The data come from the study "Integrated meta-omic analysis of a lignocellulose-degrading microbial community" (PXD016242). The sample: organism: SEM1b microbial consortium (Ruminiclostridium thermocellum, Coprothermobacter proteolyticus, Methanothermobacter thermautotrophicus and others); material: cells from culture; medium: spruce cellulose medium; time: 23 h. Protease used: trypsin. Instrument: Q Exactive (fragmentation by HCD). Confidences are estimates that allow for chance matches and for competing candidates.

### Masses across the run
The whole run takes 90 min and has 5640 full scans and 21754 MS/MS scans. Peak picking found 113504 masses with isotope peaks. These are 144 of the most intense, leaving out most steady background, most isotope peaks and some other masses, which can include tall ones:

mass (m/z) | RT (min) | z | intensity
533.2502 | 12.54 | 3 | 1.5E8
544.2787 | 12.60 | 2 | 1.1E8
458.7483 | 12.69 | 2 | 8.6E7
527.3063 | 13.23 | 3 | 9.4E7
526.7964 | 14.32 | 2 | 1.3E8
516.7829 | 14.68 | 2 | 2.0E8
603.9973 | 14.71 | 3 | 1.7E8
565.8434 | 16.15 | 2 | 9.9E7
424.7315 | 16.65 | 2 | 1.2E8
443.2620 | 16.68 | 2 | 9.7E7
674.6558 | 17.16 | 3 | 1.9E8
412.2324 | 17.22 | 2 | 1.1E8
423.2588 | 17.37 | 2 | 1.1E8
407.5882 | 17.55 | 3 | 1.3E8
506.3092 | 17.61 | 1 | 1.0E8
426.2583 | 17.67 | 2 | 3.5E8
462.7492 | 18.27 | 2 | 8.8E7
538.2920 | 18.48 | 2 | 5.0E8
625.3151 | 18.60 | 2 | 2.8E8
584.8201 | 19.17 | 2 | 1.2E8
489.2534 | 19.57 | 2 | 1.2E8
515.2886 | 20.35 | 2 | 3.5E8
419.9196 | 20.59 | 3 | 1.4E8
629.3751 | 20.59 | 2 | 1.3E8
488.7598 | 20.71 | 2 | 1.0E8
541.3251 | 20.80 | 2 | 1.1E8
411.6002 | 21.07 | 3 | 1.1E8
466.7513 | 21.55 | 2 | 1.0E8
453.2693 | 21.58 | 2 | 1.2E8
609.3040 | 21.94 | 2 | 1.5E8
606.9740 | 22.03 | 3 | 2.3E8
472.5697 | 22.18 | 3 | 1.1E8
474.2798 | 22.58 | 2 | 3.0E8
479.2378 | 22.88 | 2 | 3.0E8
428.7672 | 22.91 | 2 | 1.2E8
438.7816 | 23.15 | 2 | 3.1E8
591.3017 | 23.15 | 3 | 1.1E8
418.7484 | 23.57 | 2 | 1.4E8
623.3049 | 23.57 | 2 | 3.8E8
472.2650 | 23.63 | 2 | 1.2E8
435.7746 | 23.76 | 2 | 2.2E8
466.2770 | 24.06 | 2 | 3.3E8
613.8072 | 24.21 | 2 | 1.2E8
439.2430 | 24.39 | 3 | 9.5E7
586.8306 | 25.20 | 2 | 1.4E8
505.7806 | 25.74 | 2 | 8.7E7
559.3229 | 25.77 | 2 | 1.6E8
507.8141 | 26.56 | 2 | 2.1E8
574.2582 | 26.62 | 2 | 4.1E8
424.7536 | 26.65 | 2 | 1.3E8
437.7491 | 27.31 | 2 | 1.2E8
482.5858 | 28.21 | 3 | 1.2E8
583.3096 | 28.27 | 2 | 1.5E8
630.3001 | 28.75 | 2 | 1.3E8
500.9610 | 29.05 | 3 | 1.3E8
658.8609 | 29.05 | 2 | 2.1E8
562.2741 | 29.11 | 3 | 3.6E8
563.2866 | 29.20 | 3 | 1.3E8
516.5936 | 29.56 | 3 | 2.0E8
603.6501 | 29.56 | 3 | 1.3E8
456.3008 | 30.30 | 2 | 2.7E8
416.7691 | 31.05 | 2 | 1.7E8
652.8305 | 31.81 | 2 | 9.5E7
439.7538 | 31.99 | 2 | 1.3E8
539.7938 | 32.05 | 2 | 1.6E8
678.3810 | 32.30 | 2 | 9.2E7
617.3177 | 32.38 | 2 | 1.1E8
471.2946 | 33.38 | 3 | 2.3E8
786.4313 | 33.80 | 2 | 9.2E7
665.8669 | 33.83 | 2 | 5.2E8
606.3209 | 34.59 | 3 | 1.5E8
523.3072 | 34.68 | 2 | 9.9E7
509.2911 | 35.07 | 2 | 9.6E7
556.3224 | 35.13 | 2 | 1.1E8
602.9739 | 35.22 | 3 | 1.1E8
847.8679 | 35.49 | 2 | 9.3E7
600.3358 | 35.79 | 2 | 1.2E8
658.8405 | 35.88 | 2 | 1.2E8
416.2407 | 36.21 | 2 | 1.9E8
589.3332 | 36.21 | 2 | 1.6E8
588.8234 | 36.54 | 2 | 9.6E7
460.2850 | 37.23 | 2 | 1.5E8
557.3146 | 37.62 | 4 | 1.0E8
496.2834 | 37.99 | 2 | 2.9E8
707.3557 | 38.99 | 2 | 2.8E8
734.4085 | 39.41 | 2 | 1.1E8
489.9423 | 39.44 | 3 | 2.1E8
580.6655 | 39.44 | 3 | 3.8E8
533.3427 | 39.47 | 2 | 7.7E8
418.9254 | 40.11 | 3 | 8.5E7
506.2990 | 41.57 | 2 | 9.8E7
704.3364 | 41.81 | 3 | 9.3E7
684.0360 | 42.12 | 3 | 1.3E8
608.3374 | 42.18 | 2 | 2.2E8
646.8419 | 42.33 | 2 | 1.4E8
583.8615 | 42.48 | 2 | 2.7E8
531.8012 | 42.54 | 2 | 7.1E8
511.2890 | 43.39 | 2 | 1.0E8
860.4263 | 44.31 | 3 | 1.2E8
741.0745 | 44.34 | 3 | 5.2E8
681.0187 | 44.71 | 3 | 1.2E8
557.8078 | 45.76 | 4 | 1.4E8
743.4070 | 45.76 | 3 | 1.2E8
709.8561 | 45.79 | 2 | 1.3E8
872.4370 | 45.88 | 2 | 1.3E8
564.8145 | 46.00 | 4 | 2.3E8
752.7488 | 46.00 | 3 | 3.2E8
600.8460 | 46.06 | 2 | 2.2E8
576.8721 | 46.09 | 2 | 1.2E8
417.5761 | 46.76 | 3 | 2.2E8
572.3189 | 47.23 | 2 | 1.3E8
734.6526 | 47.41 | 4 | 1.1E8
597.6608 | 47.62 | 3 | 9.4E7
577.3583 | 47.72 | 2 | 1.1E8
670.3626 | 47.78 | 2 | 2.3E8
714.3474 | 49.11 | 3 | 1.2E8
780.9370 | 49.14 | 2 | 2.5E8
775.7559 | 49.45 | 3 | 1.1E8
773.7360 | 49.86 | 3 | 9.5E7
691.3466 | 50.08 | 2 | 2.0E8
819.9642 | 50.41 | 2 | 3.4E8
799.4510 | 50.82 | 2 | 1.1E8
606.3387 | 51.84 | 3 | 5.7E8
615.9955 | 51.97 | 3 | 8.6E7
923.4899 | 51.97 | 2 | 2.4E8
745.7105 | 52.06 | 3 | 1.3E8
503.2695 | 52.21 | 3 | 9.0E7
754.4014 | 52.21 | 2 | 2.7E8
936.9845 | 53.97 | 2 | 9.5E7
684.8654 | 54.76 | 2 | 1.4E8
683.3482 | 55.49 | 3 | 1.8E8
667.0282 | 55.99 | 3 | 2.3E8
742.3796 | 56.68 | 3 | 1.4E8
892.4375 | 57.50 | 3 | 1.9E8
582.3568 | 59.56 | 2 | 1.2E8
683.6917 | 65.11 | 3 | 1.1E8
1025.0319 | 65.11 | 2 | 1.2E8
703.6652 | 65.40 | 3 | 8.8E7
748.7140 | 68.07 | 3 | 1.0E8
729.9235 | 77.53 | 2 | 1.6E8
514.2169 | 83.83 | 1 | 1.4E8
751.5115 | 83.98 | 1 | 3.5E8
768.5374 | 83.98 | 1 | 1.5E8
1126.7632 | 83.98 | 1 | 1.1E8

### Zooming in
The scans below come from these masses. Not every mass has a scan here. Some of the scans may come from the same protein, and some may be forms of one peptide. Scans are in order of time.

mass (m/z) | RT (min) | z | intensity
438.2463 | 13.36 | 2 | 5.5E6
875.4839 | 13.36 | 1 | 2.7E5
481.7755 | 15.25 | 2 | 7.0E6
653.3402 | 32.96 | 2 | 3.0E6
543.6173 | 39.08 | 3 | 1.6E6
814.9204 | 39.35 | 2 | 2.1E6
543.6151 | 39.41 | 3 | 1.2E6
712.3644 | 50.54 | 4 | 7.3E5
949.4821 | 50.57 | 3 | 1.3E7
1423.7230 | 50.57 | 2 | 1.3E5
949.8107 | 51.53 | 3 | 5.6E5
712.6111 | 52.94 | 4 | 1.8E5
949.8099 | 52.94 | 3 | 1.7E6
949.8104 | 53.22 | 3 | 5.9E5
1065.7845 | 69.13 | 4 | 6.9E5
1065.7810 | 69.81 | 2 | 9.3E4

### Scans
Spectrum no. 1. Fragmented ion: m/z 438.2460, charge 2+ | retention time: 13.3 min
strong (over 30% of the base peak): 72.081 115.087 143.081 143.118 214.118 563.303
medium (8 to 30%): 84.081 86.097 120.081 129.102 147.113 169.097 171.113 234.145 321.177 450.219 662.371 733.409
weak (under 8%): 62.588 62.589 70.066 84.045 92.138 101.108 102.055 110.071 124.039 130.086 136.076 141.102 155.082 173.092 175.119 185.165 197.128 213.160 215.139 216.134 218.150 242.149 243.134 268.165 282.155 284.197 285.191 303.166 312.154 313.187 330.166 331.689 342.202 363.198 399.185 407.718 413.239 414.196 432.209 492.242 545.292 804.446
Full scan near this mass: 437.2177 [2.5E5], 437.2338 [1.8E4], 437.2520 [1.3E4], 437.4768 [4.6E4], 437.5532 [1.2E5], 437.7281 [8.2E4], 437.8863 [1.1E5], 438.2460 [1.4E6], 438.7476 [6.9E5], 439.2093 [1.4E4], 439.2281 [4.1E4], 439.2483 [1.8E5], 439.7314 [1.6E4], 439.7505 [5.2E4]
Identified fragments: V immonium (72.081), E-H2O immonium (84.045), K-NH3 immonium (84.081), L/I immonium (86.097), K immonium (101.108), E immonium (102.055), a2 (115.087), y1-H2O (129.102), y1-NH3 (130.086), b2 (143.081), int. AV-CO (143.118), y1 (147.113), int. AV (171.113), int. VI-CO (185.165), int. VI (213.160), b3 (214.118), int. IE-CO (215.139), y2-H2O (216.134), y2 (234.145), int. AAV (242.149), int. IE (243.134), y5^2 (282.155), int. AVI (284.197), a4 (285.191), y3-H2O (303.166), int. IES-H2O (312.154), b4 (313.187), y3 (321.177), int. IES (330.166), y6^2 (331.689), int. VIE (342.202), int. AVIE (413.239), y4-H2O (432.209), y4 (450.219), y5-H2O (545.292), y5 (563.303), y6 (662.371), y7 (733.409), y8 (804.446)
Candidate: AAAVIESSK (0.99)

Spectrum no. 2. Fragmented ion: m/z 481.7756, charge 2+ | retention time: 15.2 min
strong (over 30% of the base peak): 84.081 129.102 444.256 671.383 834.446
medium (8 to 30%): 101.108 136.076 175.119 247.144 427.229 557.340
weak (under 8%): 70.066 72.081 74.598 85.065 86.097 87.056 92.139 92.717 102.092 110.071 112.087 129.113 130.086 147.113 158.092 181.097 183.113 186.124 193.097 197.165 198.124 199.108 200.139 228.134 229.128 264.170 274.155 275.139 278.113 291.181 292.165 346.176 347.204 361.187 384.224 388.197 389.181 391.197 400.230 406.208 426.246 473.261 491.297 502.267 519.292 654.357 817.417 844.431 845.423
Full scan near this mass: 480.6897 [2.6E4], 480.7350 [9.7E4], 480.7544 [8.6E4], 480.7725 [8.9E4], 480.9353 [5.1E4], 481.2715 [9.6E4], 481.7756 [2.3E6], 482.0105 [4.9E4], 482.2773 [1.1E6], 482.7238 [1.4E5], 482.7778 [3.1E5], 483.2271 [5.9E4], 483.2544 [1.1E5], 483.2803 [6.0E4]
Identified fragments: P immonium (70.066), K-NH3 immonium (84.081), L/I immonium (86.097), N immonium (87.056), a1 (101.108), R-NH3 immonium (112.087), R immonium (129.113), Y immonium (136.076), y1-NH3 (158.092), y1 (175.119), int. PT-H2O (181.097), int. PT (199.108), int. NI-CO (200.139), int. NI (228.134), y2-NH3 (229.128), a2 (264.170), b2-H2O (274.155), b2-NH3 (275.139), int. YN (278.113), b2 (292.165), y3 (347.204), b3-H2O (388.197), b3-NH3 (389.181), int. YNI (391.197), b3 (406.208), y4-H2O (426.246), y4-NH3 (427.229), y4 (444.256), prec-NH3^2 (473.261), a4 (491.297), b4-NH3 (502.267), b4 (519.292), y5 (557.340), y6-NH3 (654.357), y6 (671.383), y7-NH3 (817.417), y7 (834.446)
Candidate: KYNIPTAR (0.99)

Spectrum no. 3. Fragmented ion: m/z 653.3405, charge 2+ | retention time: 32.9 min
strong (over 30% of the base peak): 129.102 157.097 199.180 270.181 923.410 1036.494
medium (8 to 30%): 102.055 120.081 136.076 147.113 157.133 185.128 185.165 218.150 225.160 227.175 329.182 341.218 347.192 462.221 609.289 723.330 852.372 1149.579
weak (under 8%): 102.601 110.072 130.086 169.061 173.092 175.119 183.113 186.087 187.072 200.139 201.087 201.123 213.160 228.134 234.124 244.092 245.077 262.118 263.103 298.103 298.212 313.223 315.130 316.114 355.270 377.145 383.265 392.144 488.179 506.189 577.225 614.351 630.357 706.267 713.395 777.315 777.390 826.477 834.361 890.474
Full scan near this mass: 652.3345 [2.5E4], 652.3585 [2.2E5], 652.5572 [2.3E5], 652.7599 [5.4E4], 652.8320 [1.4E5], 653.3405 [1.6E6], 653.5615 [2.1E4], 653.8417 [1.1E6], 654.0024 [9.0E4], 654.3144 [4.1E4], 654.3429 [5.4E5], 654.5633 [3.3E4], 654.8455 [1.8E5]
Identified fragments: E immonium (102.055), F immonium (120.081), a2 (129.102), y1-NH3 (130.086), y1 (147.113), b2 (157.097), int. IA-CO (157.133), int. AQ[Deamidated]-CO (173.092), int. IA (185.128), int. VI-CO (185.165), int. II-CO (199.180), y2-H2O (200.139), int. AQ[Deamidated] (201.087), y2-NH3 (201.123), int. VI (213.160), y2 (218.150), int. II (227.175), int. NF-CO (234.124), int. Q[Deamidated]N (244.092), int. DE (245.077), int. NF (262.118), int. FD (263.103), b3 (270.181), int. DEA-H2O (298.103), int. IIA (298.212), int. AQ[Deamidated]N (315.130), int. DEA (316.114), y3-H2O (329.182), y3 (347.192), a4 (355.270), int. NFD (377.145), b4 (383.265), int. FDE (392.144), y4 (462.221), int. Q[Deamidated]NFD (506.189), y5 (609.289), y6 (723.330), y7-H2O (834.361), y7 (852.372), y8 (923.410), y9 (1036.494), y10 (1149.579)
Candidate: GVIIAQ[Deamidated]NFDEAK (0.99)

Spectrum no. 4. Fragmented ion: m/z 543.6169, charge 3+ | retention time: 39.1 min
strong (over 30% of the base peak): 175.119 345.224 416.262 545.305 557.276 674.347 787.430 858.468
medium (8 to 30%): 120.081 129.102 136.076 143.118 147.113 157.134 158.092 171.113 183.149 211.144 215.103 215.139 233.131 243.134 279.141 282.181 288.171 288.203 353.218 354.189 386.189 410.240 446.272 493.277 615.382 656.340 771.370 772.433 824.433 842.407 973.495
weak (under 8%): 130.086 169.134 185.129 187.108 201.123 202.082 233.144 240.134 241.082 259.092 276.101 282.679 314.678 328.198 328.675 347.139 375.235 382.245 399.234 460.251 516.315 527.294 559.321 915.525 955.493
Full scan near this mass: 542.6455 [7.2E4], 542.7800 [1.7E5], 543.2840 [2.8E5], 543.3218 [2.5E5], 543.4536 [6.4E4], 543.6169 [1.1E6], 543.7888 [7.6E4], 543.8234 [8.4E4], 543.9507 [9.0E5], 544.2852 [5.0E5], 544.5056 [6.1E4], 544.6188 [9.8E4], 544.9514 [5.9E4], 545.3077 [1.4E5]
Identified fragments: int. GI-CO (143.118), int. LA-CO (157.134), y1-NH3 (158.092), int. GI (171.113), y1 (175.119), a2 (183.149), int. LA (185.129), int. VD-CO (187.108), b2 (211.144), int. VD (215.103), int. LE-CO (215.139), int. EE-H2O (241.082), int. LE (243.134), int. EE (259.092), int. AGM[Oxidation] (276.101), b3 (282.181), y2 (288.203), y3-NH3 (328.198), y6-H2O^2 (328.675), y3 (345.224), int. AAGM[Oxidation] (347.139), b4 (353.218), a5 (382.245), y4-NH3 (399.234), b5 (410.240), y4 (416.262), b6-CH4SO (493.277), y5-H2O (527.294), y5 (545.305), b6 (557.276), b7 (656.340), y6 (674.347), b8 (771.370), y7 (787.430), b9 (842.407), y8 (858.468), b10 (955.493), y9 (973.495)
Candidate: PLAAGM[Oxidation]VDALEEAGIR (0.99)

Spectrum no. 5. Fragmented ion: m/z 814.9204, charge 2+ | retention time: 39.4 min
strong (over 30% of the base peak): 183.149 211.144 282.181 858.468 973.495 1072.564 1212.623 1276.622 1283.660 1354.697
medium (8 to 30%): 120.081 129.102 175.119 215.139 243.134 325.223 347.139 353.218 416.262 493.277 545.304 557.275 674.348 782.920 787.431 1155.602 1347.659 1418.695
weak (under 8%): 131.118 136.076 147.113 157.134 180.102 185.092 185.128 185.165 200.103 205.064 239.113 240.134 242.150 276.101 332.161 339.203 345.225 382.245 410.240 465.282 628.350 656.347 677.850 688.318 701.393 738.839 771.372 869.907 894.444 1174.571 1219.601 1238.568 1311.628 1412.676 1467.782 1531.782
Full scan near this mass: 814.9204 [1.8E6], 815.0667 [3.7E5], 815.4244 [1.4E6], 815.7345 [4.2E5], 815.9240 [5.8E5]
Same neutral mass as scan 4, in a different charge state and at about the same time. The peaks in common include scan 4's y1, y3, y4, y5, y6, y7, y8 and y9.
Identified fragments: int. LA-CO (157.134), y1 (175.119), a2 (183.149), int. LA (185.128), int. AAG (200.103), int. GM[Oxidation] (205.064), b2 (211.144), int. LE-CO (215.139), int. AGI (242.150), int. LE (243.134), int. AGM[Oxidation] (276.101), b3 (282.181), a4 (325.223), y3 (345.225), int. AAGM[Oxidation] (347.139), b4 (353.218), a5 (382.245), b5 (410.240), y4 (416.262), b6-CH4SO (493.277), y5 (545.304), b6 (557.275), a7 (628.350), b7 (656.347), y6 (674.348), b8 (771.372), prec-CH4SO^2 (782.920), y7 (787.431), y8 (858.468), y9 (973.495), y10 (1072.564), y11-CH4SO (1155.602), y12-CH4SO (1212.623), y11 (1219.601), y12 (1276.622), y13-CH4SO (1283.660), y13 (1347.659), y14-CH4SO (1354.697), y14 (1418.695), y15-CH4SO (1467.782), y15 (1531.782)
Candidate: PLAAGM[Oxidation]VDALEEAGIR (0.99)

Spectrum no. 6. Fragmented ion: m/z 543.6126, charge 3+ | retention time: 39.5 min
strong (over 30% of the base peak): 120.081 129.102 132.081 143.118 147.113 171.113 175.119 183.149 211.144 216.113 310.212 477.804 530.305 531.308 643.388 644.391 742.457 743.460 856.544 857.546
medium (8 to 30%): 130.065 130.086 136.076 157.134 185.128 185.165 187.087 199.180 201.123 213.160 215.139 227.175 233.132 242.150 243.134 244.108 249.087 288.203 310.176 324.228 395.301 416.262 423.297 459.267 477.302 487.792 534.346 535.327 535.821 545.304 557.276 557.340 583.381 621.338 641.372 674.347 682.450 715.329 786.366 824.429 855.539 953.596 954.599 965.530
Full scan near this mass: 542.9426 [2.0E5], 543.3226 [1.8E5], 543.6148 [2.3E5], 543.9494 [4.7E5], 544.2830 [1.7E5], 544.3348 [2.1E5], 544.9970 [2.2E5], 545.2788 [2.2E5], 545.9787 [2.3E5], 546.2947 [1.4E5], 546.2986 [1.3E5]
The same neutral mass as scan 5, at another charge and at about the same time. Recurring here: scan 5's b2, b6, y1, y4, y5 and y6.
Identified fragments: y1 (175.119), a2 (183.149), b2 (211.144), y2 (288.203), y4 (416.262), y5 (545.304), b6 (557.276), y6 (674.347)
Candidate: PLAAGM[Oxidation]VDALEEAGIR (0.70)

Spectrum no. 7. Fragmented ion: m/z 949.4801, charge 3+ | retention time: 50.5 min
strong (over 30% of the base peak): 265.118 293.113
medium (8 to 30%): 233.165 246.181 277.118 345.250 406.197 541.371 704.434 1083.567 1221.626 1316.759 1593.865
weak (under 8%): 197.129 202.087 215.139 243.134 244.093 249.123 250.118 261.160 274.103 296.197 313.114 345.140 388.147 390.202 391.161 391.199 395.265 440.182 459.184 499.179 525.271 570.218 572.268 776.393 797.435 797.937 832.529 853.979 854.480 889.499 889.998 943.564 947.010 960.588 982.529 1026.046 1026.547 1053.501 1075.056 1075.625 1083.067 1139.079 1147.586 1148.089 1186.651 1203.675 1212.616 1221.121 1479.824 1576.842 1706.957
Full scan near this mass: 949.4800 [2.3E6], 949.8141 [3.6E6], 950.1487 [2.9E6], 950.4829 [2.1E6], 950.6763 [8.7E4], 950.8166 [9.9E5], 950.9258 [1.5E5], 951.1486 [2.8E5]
Identified fragments: int. PV (197.129), int. EI-CO (215.139), int. IF-CO (233.165), int. EI (243.134), int. EN (244.093), y2 (246.181), int. FE-CO (249.123), int. IF (261.160), a2 (265.118), int. SAD (274.103), int. FE (277.118), b2 (293.113), int. PVV (296.197), int. SADA (345.140), y3 (345.250), int. NSAD (388.147), int. EIF (390.202), int. FEN (391.161), int. INY (391.199), int. PVVV (395.265), b3 (406.197), y5 (541.371), y6 (704.434), y13^2 (797.435), y13^2 iso1 (797.937), y7 (832.529), y14^2 (853.979), y14^2 iso1 (854.480), y15^2 (889.499), y15^2 iso1 (889.998), y8-NH3 (943.564), y16^2 (947.010), y8 (960.588), y17^2 (982.529), y18^2 (1026.046), y18^2 iso1 (1026.547), y9 (1075.625), y19^2 (1083.067), y19^2 iso1 (1083.567), y20-NH3^2 (1139.079), y20^2 (1147.586), y20^2 iso1 (1148.089), y10-NH3 (1186.651), y10 (1203.675), y21-NH3^2 (1212.616), y21^2 (1221.121), y21^2 iso1 (1221.626), y11 (1316.759), y12 (1479.824), y13-NH3 (1576.842), y13 (1593.865), y14 (1706.957)
Candidate: YEIFENSADAINYLQDQKYPVVVK (0.99)

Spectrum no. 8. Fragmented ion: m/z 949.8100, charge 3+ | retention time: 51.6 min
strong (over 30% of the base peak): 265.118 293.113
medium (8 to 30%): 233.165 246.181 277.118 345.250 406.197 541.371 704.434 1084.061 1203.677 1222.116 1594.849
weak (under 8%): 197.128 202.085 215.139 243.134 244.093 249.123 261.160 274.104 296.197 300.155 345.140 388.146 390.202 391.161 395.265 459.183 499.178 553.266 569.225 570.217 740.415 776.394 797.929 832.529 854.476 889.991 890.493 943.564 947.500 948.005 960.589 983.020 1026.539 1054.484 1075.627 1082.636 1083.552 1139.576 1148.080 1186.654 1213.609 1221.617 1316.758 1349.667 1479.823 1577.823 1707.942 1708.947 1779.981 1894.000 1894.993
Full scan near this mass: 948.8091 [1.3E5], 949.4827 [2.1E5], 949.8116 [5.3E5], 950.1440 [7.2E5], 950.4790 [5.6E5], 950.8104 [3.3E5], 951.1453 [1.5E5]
Relative to scan 7, this peptide measures about 0.99 Da heavier. Shared peaks include scan 7's y5, y6, y7, y8, y9, y10, y11 and y12. Shifted by that mass, divided by the ion's charge: scan 7's y13 to 1594.849, y13^2 to 797.929, y14 to 1707.942, y14^2 to 854.476, y15^2 to 889.991.
Identified fragments: int. PV (197.128), int. EI-CO (215.139), int. IF-CO (233.165), int. EI (243.134), int. EN (244.093), y2 (246.181), int. FE-CO (249.123), int. IF (261.160), a2 (265.118), int. SAD (274.104), int. FE (277.118), b2 (293.113), int. PVV (296.197), int. DAI (300.155), int. SADA (345.140), y3 (345.250), int. NSAD (388.146), int. EIF (390.202), int. FEN (391.161), int. PVVV (395.265), b3 (406.197), y5 (541.371), b4 (553.266), y6 (704.434), y12^2 (740.415), y13^2 (797.929), y7 (832.529), y14^2 (854.476), y15^2 (889.991), y15^2 iso1 (890.493), y8-NH3 (943.564), y16^2 (947.500), y16^2 iso1 (948.005), y8 (960.589), y17^2 (983.020), y18^2 (1026.539), y9 (1075.627), y19^2 (1083.552), y19^2 iso1 (1084.061), y20-NH3^2 (1139.576), y20^2 (1148.080), y10-NH3 (1186.654), y10 (1203.677), y21^2 (1221.617), y21^2 iso1 (1222.116), y11 (1316.758), y12 (1479.823), y13-NH3 (1577.823), y13 (1594.849), y14 (1707.942), y14 iso1 (1708.947), y16 (1894.000), y16 iso1 (1894.993)
Candidate: YEIFENSADAIN[Deamidated]YLQDQKYPVVVK (0.99)

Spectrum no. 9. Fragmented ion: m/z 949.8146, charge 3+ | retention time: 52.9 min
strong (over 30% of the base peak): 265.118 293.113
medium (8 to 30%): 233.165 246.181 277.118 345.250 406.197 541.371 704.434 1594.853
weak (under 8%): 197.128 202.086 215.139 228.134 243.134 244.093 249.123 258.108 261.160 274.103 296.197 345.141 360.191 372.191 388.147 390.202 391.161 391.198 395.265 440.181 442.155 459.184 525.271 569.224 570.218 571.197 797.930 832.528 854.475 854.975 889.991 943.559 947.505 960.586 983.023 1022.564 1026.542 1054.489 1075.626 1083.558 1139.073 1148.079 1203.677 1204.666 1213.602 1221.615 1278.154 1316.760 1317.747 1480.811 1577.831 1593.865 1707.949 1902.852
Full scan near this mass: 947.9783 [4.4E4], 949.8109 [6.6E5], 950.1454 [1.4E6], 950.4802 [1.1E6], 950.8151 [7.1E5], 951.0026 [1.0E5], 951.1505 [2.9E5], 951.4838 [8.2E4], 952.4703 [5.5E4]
Same precursor as scan 8. A modification may sit on another residue here, which would move the fragments between the two sites. Recurring here: scan 8's y14^2, y15^2, y16^2, y17^2, y18^2, y19^2, y20^2 and y21^2.
Identified fragments: int. PV (197.128), int. EI-CO (215.139), int. IN (228.134), int. IF-CO (233.165), int. EI (243.134), int. EN (244.093), y2 (246.181), int. FE-CO (249.123), int. ADA (258.108), int. IF (261.160), a2 (265.118), int. SAD (274.103), int. FE (277.118), b2 (293.113), int. PVV (296.197), int. SADA (345.141), y3 (345.250), int. YPV (360.191), int. DQK (372.191), int. NSAD (388.147), int. EIF (390.202), int. FEN (391.161), int. INY (391.198), int. PVVV (395.265), b3 (406.197), y5 (541.371), y6 (704.434), y13^2 (797.930), y7 (832.528), y14^2 (854.475), y14^2 iso1 (854.975), y15^2 (889.991), y8-NH3 (943.559), y16^2 (947.505), y8 (960.586), y17^2 (983.023), y18^2 (1026.542), y9 (1075.626), y19^2 (1083.558), y20-H2O^2 (1139.073), y20^2 (1148.079), y10 (1204.666), y21^2 (1221.615), y22^2 (1278.154), y11 (1317.747), y12 (1480.811), y13-NH3 (1577.831), y13 (1594.853), y14 (1707.949)
Candidate: YEIFENSADAINYLQ[Deamidated]DQKYPVVVK (0.95)

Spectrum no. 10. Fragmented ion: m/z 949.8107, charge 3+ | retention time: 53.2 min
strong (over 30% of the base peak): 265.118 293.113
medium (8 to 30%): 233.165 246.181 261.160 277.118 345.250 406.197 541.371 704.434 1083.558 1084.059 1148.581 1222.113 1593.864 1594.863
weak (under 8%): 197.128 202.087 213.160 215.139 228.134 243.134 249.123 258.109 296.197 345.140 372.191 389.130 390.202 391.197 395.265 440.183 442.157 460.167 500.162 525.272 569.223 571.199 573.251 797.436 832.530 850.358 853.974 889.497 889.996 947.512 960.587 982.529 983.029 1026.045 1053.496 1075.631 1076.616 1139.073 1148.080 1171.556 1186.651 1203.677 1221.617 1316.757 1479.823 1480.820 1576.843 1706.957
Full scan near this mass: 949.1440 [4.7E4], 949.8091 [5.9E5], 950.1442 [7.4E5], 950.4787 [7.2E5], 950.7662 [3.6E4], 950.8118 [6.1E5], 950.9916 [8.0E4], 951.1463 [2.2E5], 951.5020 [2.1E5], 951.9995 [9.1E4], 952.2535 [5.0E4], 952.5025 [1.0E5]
Same precursor as scan 8, but 2 min later. A modification may sit on another residue here, which would move the fragments between the two sites. Shared peaks include that scan's y7, y8, y10, y11, y12, y19^2, y20^2 and y21^2.
Identified fragments: int. PV (197.128), int. EI-CO (215.139), int. IN (228.134), int. IF-CO (233.165), int. EI (243.134), y2 (246.181), int. FE-CO (249.123), int. ADA (258.109), int. IF (261.160), a2 (265.118), int. FE (277.118), b2 (293.113), int. PVV (296.197), int. SADA (345.140), y3 (345.250), int. EIF-H2O (372.191), int. N[Deamidated]SAD (389.130), int. EIF (390.202), int. INY (391.197), int. PVVV (395.265), b3 (406.197), y5 (541.371), y6 (704.434), y13^2 (797.436), y7 (832.530), y14^2 (853.974), y15^2 (889.497), y15^2 iso1 (889.996), y8 (960.587), y17^2 (982.529), y18^2 (1026.045), y19^2 (1083.558), y19^2 iso1 (1084.059), y20-H2O^2 (1139.073), y20^2 (1148.080), y20^2 iso1 (1148.581), y10-NH3 (1186.651), y10 (1203.677), y21^2 (1221.617), y21^2 iso1 (1222.113), y11 (1316.757), y12 (1479.823), y12 iso1 (1480.820), y13-NH3 (1576.843), y13 (1593.864), y13 iso1 (1594.863), y14 (1706.957)
Candidate: YEIFEN[Deamidated]SADAINYLQDQKYPVVVK (0.98)

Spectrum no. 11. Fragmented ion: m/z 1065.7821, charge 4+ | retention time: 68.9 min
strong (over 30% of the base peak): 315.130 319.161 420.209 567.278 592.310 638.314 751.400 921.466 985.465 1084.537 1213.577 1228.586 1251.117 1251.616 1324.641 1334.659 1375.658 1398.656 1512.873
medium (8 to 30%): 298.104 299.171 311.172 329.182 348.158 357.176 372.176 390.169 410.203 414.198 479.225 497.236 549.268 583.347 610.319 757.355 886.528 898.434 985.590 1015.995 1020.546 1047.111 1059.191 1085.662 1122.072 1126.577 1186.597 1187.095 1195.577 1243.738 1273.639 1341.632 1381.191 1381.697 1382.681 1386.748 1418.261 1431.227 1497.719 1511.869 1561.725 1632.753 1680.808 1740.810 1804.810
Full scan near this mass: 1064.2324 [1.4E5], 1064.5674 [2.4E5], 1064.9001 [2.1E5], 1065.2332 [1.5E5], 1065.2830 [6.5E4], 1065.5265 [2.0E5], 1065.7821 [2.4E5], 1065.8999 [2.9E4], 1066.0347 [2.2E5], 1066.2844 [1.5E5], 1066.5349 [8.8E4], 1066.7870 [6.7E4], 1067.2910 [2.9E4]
Identified fragments: b3 (299.171), int. QSI-H2O (311.172), int. GQE (315.130), y3 (319.161), int. QSI (329.182), int. SM[Oxidation]L (348.158), int. QEV (357.176), int. IEE (372.176), b4-NH3 (410.203), int. VGQE (414.198), y4 (420.209), b5-NH3 (497.236), y5-H2O (549.268), y5 (567.278), b6-NH3 (610.319), y6 (638.314), y7 (751.400), y8 (898.434), b25^3 (921.466), y9 (985.465), b29^3 (1059.191), y10 (1084.537), b22^2 (1187.095), y11-H2O (1195.577), y11 (1213.577), b23^2 (1251.616), y13-CH4SO (1334.659), y12 (1341.632), b25^2 (1381.697), y13 (1398.656), b26^2 (1431.227), y14 (1497.719)
Candidate: QAVQSIMEDKVFGEAGNKVVIEEFLVGQEVSM[Oxidation]LAFTDGK selected as M+1 (0.60); QAVQSIMEDKVFGEAGN[Deamidated]KVVIEEFLVGQEVSM[Oxidation]LAFTDGK (0.25)
Deamidation and a 13C precursor both add about 1 Da.

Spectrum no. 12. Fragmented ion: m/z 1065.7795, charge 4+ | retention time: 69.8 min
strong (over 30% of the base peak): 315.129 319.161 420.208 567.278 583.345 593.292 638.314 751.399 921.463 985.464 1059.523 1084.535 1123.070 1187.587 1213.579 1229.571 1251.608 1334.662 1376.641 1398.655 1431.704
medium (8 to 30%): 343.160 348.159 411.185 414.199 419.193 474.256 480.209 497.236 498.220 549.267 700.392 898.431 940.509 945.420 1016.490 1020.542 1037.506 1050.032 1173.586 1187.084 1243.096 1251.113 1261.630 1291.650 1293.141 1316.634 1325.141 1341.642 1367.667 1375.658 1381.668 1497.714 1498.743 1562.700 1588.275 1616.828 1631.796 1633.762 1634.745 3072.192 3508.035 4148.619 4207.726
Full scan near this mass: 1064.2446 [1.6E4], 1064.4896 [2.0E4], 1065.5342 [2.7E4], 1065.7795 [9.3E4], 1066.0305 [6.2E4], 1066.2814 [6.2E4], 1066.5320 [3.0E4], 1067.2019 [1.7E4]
Identified fragments: int. GQE (315.129), y3 (319.161), int. SM[Oxidation]L (348.159), b4-NH3 (411.185), int. VGQE (414.199), int. SM[Oxidation]LA (419.193), y4 (420.208), b5-H2O (497.236), b5-NH3 (498.220), y5-H2O (549.267), y5 (567.278), y6 (638.314), y7 (751.399), y8 (898.431), y9-CH4SO (921.463), y9 (985.464), b29^3 (1059.523), y10 (1084.535), b21^2 (1123.070), b22^2 (1187.587), y11 (1213.579), b24-H2O^2 (1316.634), y13-CH4SO (1334.662), y12 (1341.642), y13 (1398.655), y14 (1497.714)
Candidate: QAVQ[Deamidated]SIMEDKVFGEAGNKVVIEEFLVGQEVSM[Oxidation]LAFTDGK (0.55); Q[Deamidated]AVQSIMEDKVFGEAGNKVVIEEFLVGQEVSM[Oxidation]LAFTDGK (0.30)
Too few site-determining ions to place the modification firmly.

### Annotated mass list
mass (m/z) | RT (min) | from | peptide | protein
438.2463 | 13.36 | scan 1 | AAAVIESSK | purD
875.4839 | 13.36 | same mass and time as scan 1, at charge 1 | AAAVIESSK | purD
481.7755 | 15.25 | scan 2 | KYNIPTAR | purD
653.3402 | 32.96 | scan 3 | GVIIAQ[Deamidated]NFDEAK | purD
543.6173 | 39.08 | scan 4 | PLAAGM[Oxidation]VDALEEAGIR | purD
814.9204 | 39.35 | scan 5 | PLAAGM[Oxidation]VDALEEAGIR | purD
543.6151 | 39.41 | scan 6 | PLAAGM[Oxidation]VDALEEAGIR (uncertain) | purD, if the peptide is right
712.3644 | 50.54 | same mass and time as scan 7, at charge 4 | YEIFENSADAINYLQDQKYPVVVK | purD
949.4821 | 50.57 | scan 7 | YEIFENSADAINYLQDQKYPVVVK | purD
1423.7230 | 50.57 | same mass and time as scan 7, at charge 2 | YEIFENSADAINYLQDQKYPVVVK | purD
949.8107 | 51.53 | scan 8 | YEIFENSADAIN[Deamidated]YLQDQKYPVVVK | purD
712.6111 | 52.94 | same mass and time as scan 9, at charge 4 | YEIFENSADAINYLQ[Deamidated]DQKYPVVVK | purD
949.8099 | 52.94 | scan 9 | YEIFENSADAINYLQ[Deamidated]DQKYPVVVK | purD
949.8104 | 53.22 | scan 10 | YEIFEN[Deamidated]SADAINYLQDQKYPVVVK | purD
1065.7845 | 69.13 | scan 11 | QAVQSIMEDKVFGEAGNKVVIEEFLVGQEVSM[Oxidation]LAFTDGK selected as M+1 (uncertain) | purD
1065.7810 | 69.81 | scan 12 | QAVQ[Deamidated]SIMEDKVFGEAGNKVVIEEFLVGQEVSM[Oxidation]LAFTDGK (site uncertain) | purD

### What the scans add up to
- Scans 1, 2, 3, 4, 5, 7, 8, 9, 10, 11 and 12: 6 peptides of Phosphoribosylamine--glycine ligase (purD, A3DEU8, Acetivibrio thermocellus). These scans cover residues 73-88, 95-103, 112-143 and 152-202 of its 419 residues. Scan 6 may belong here too.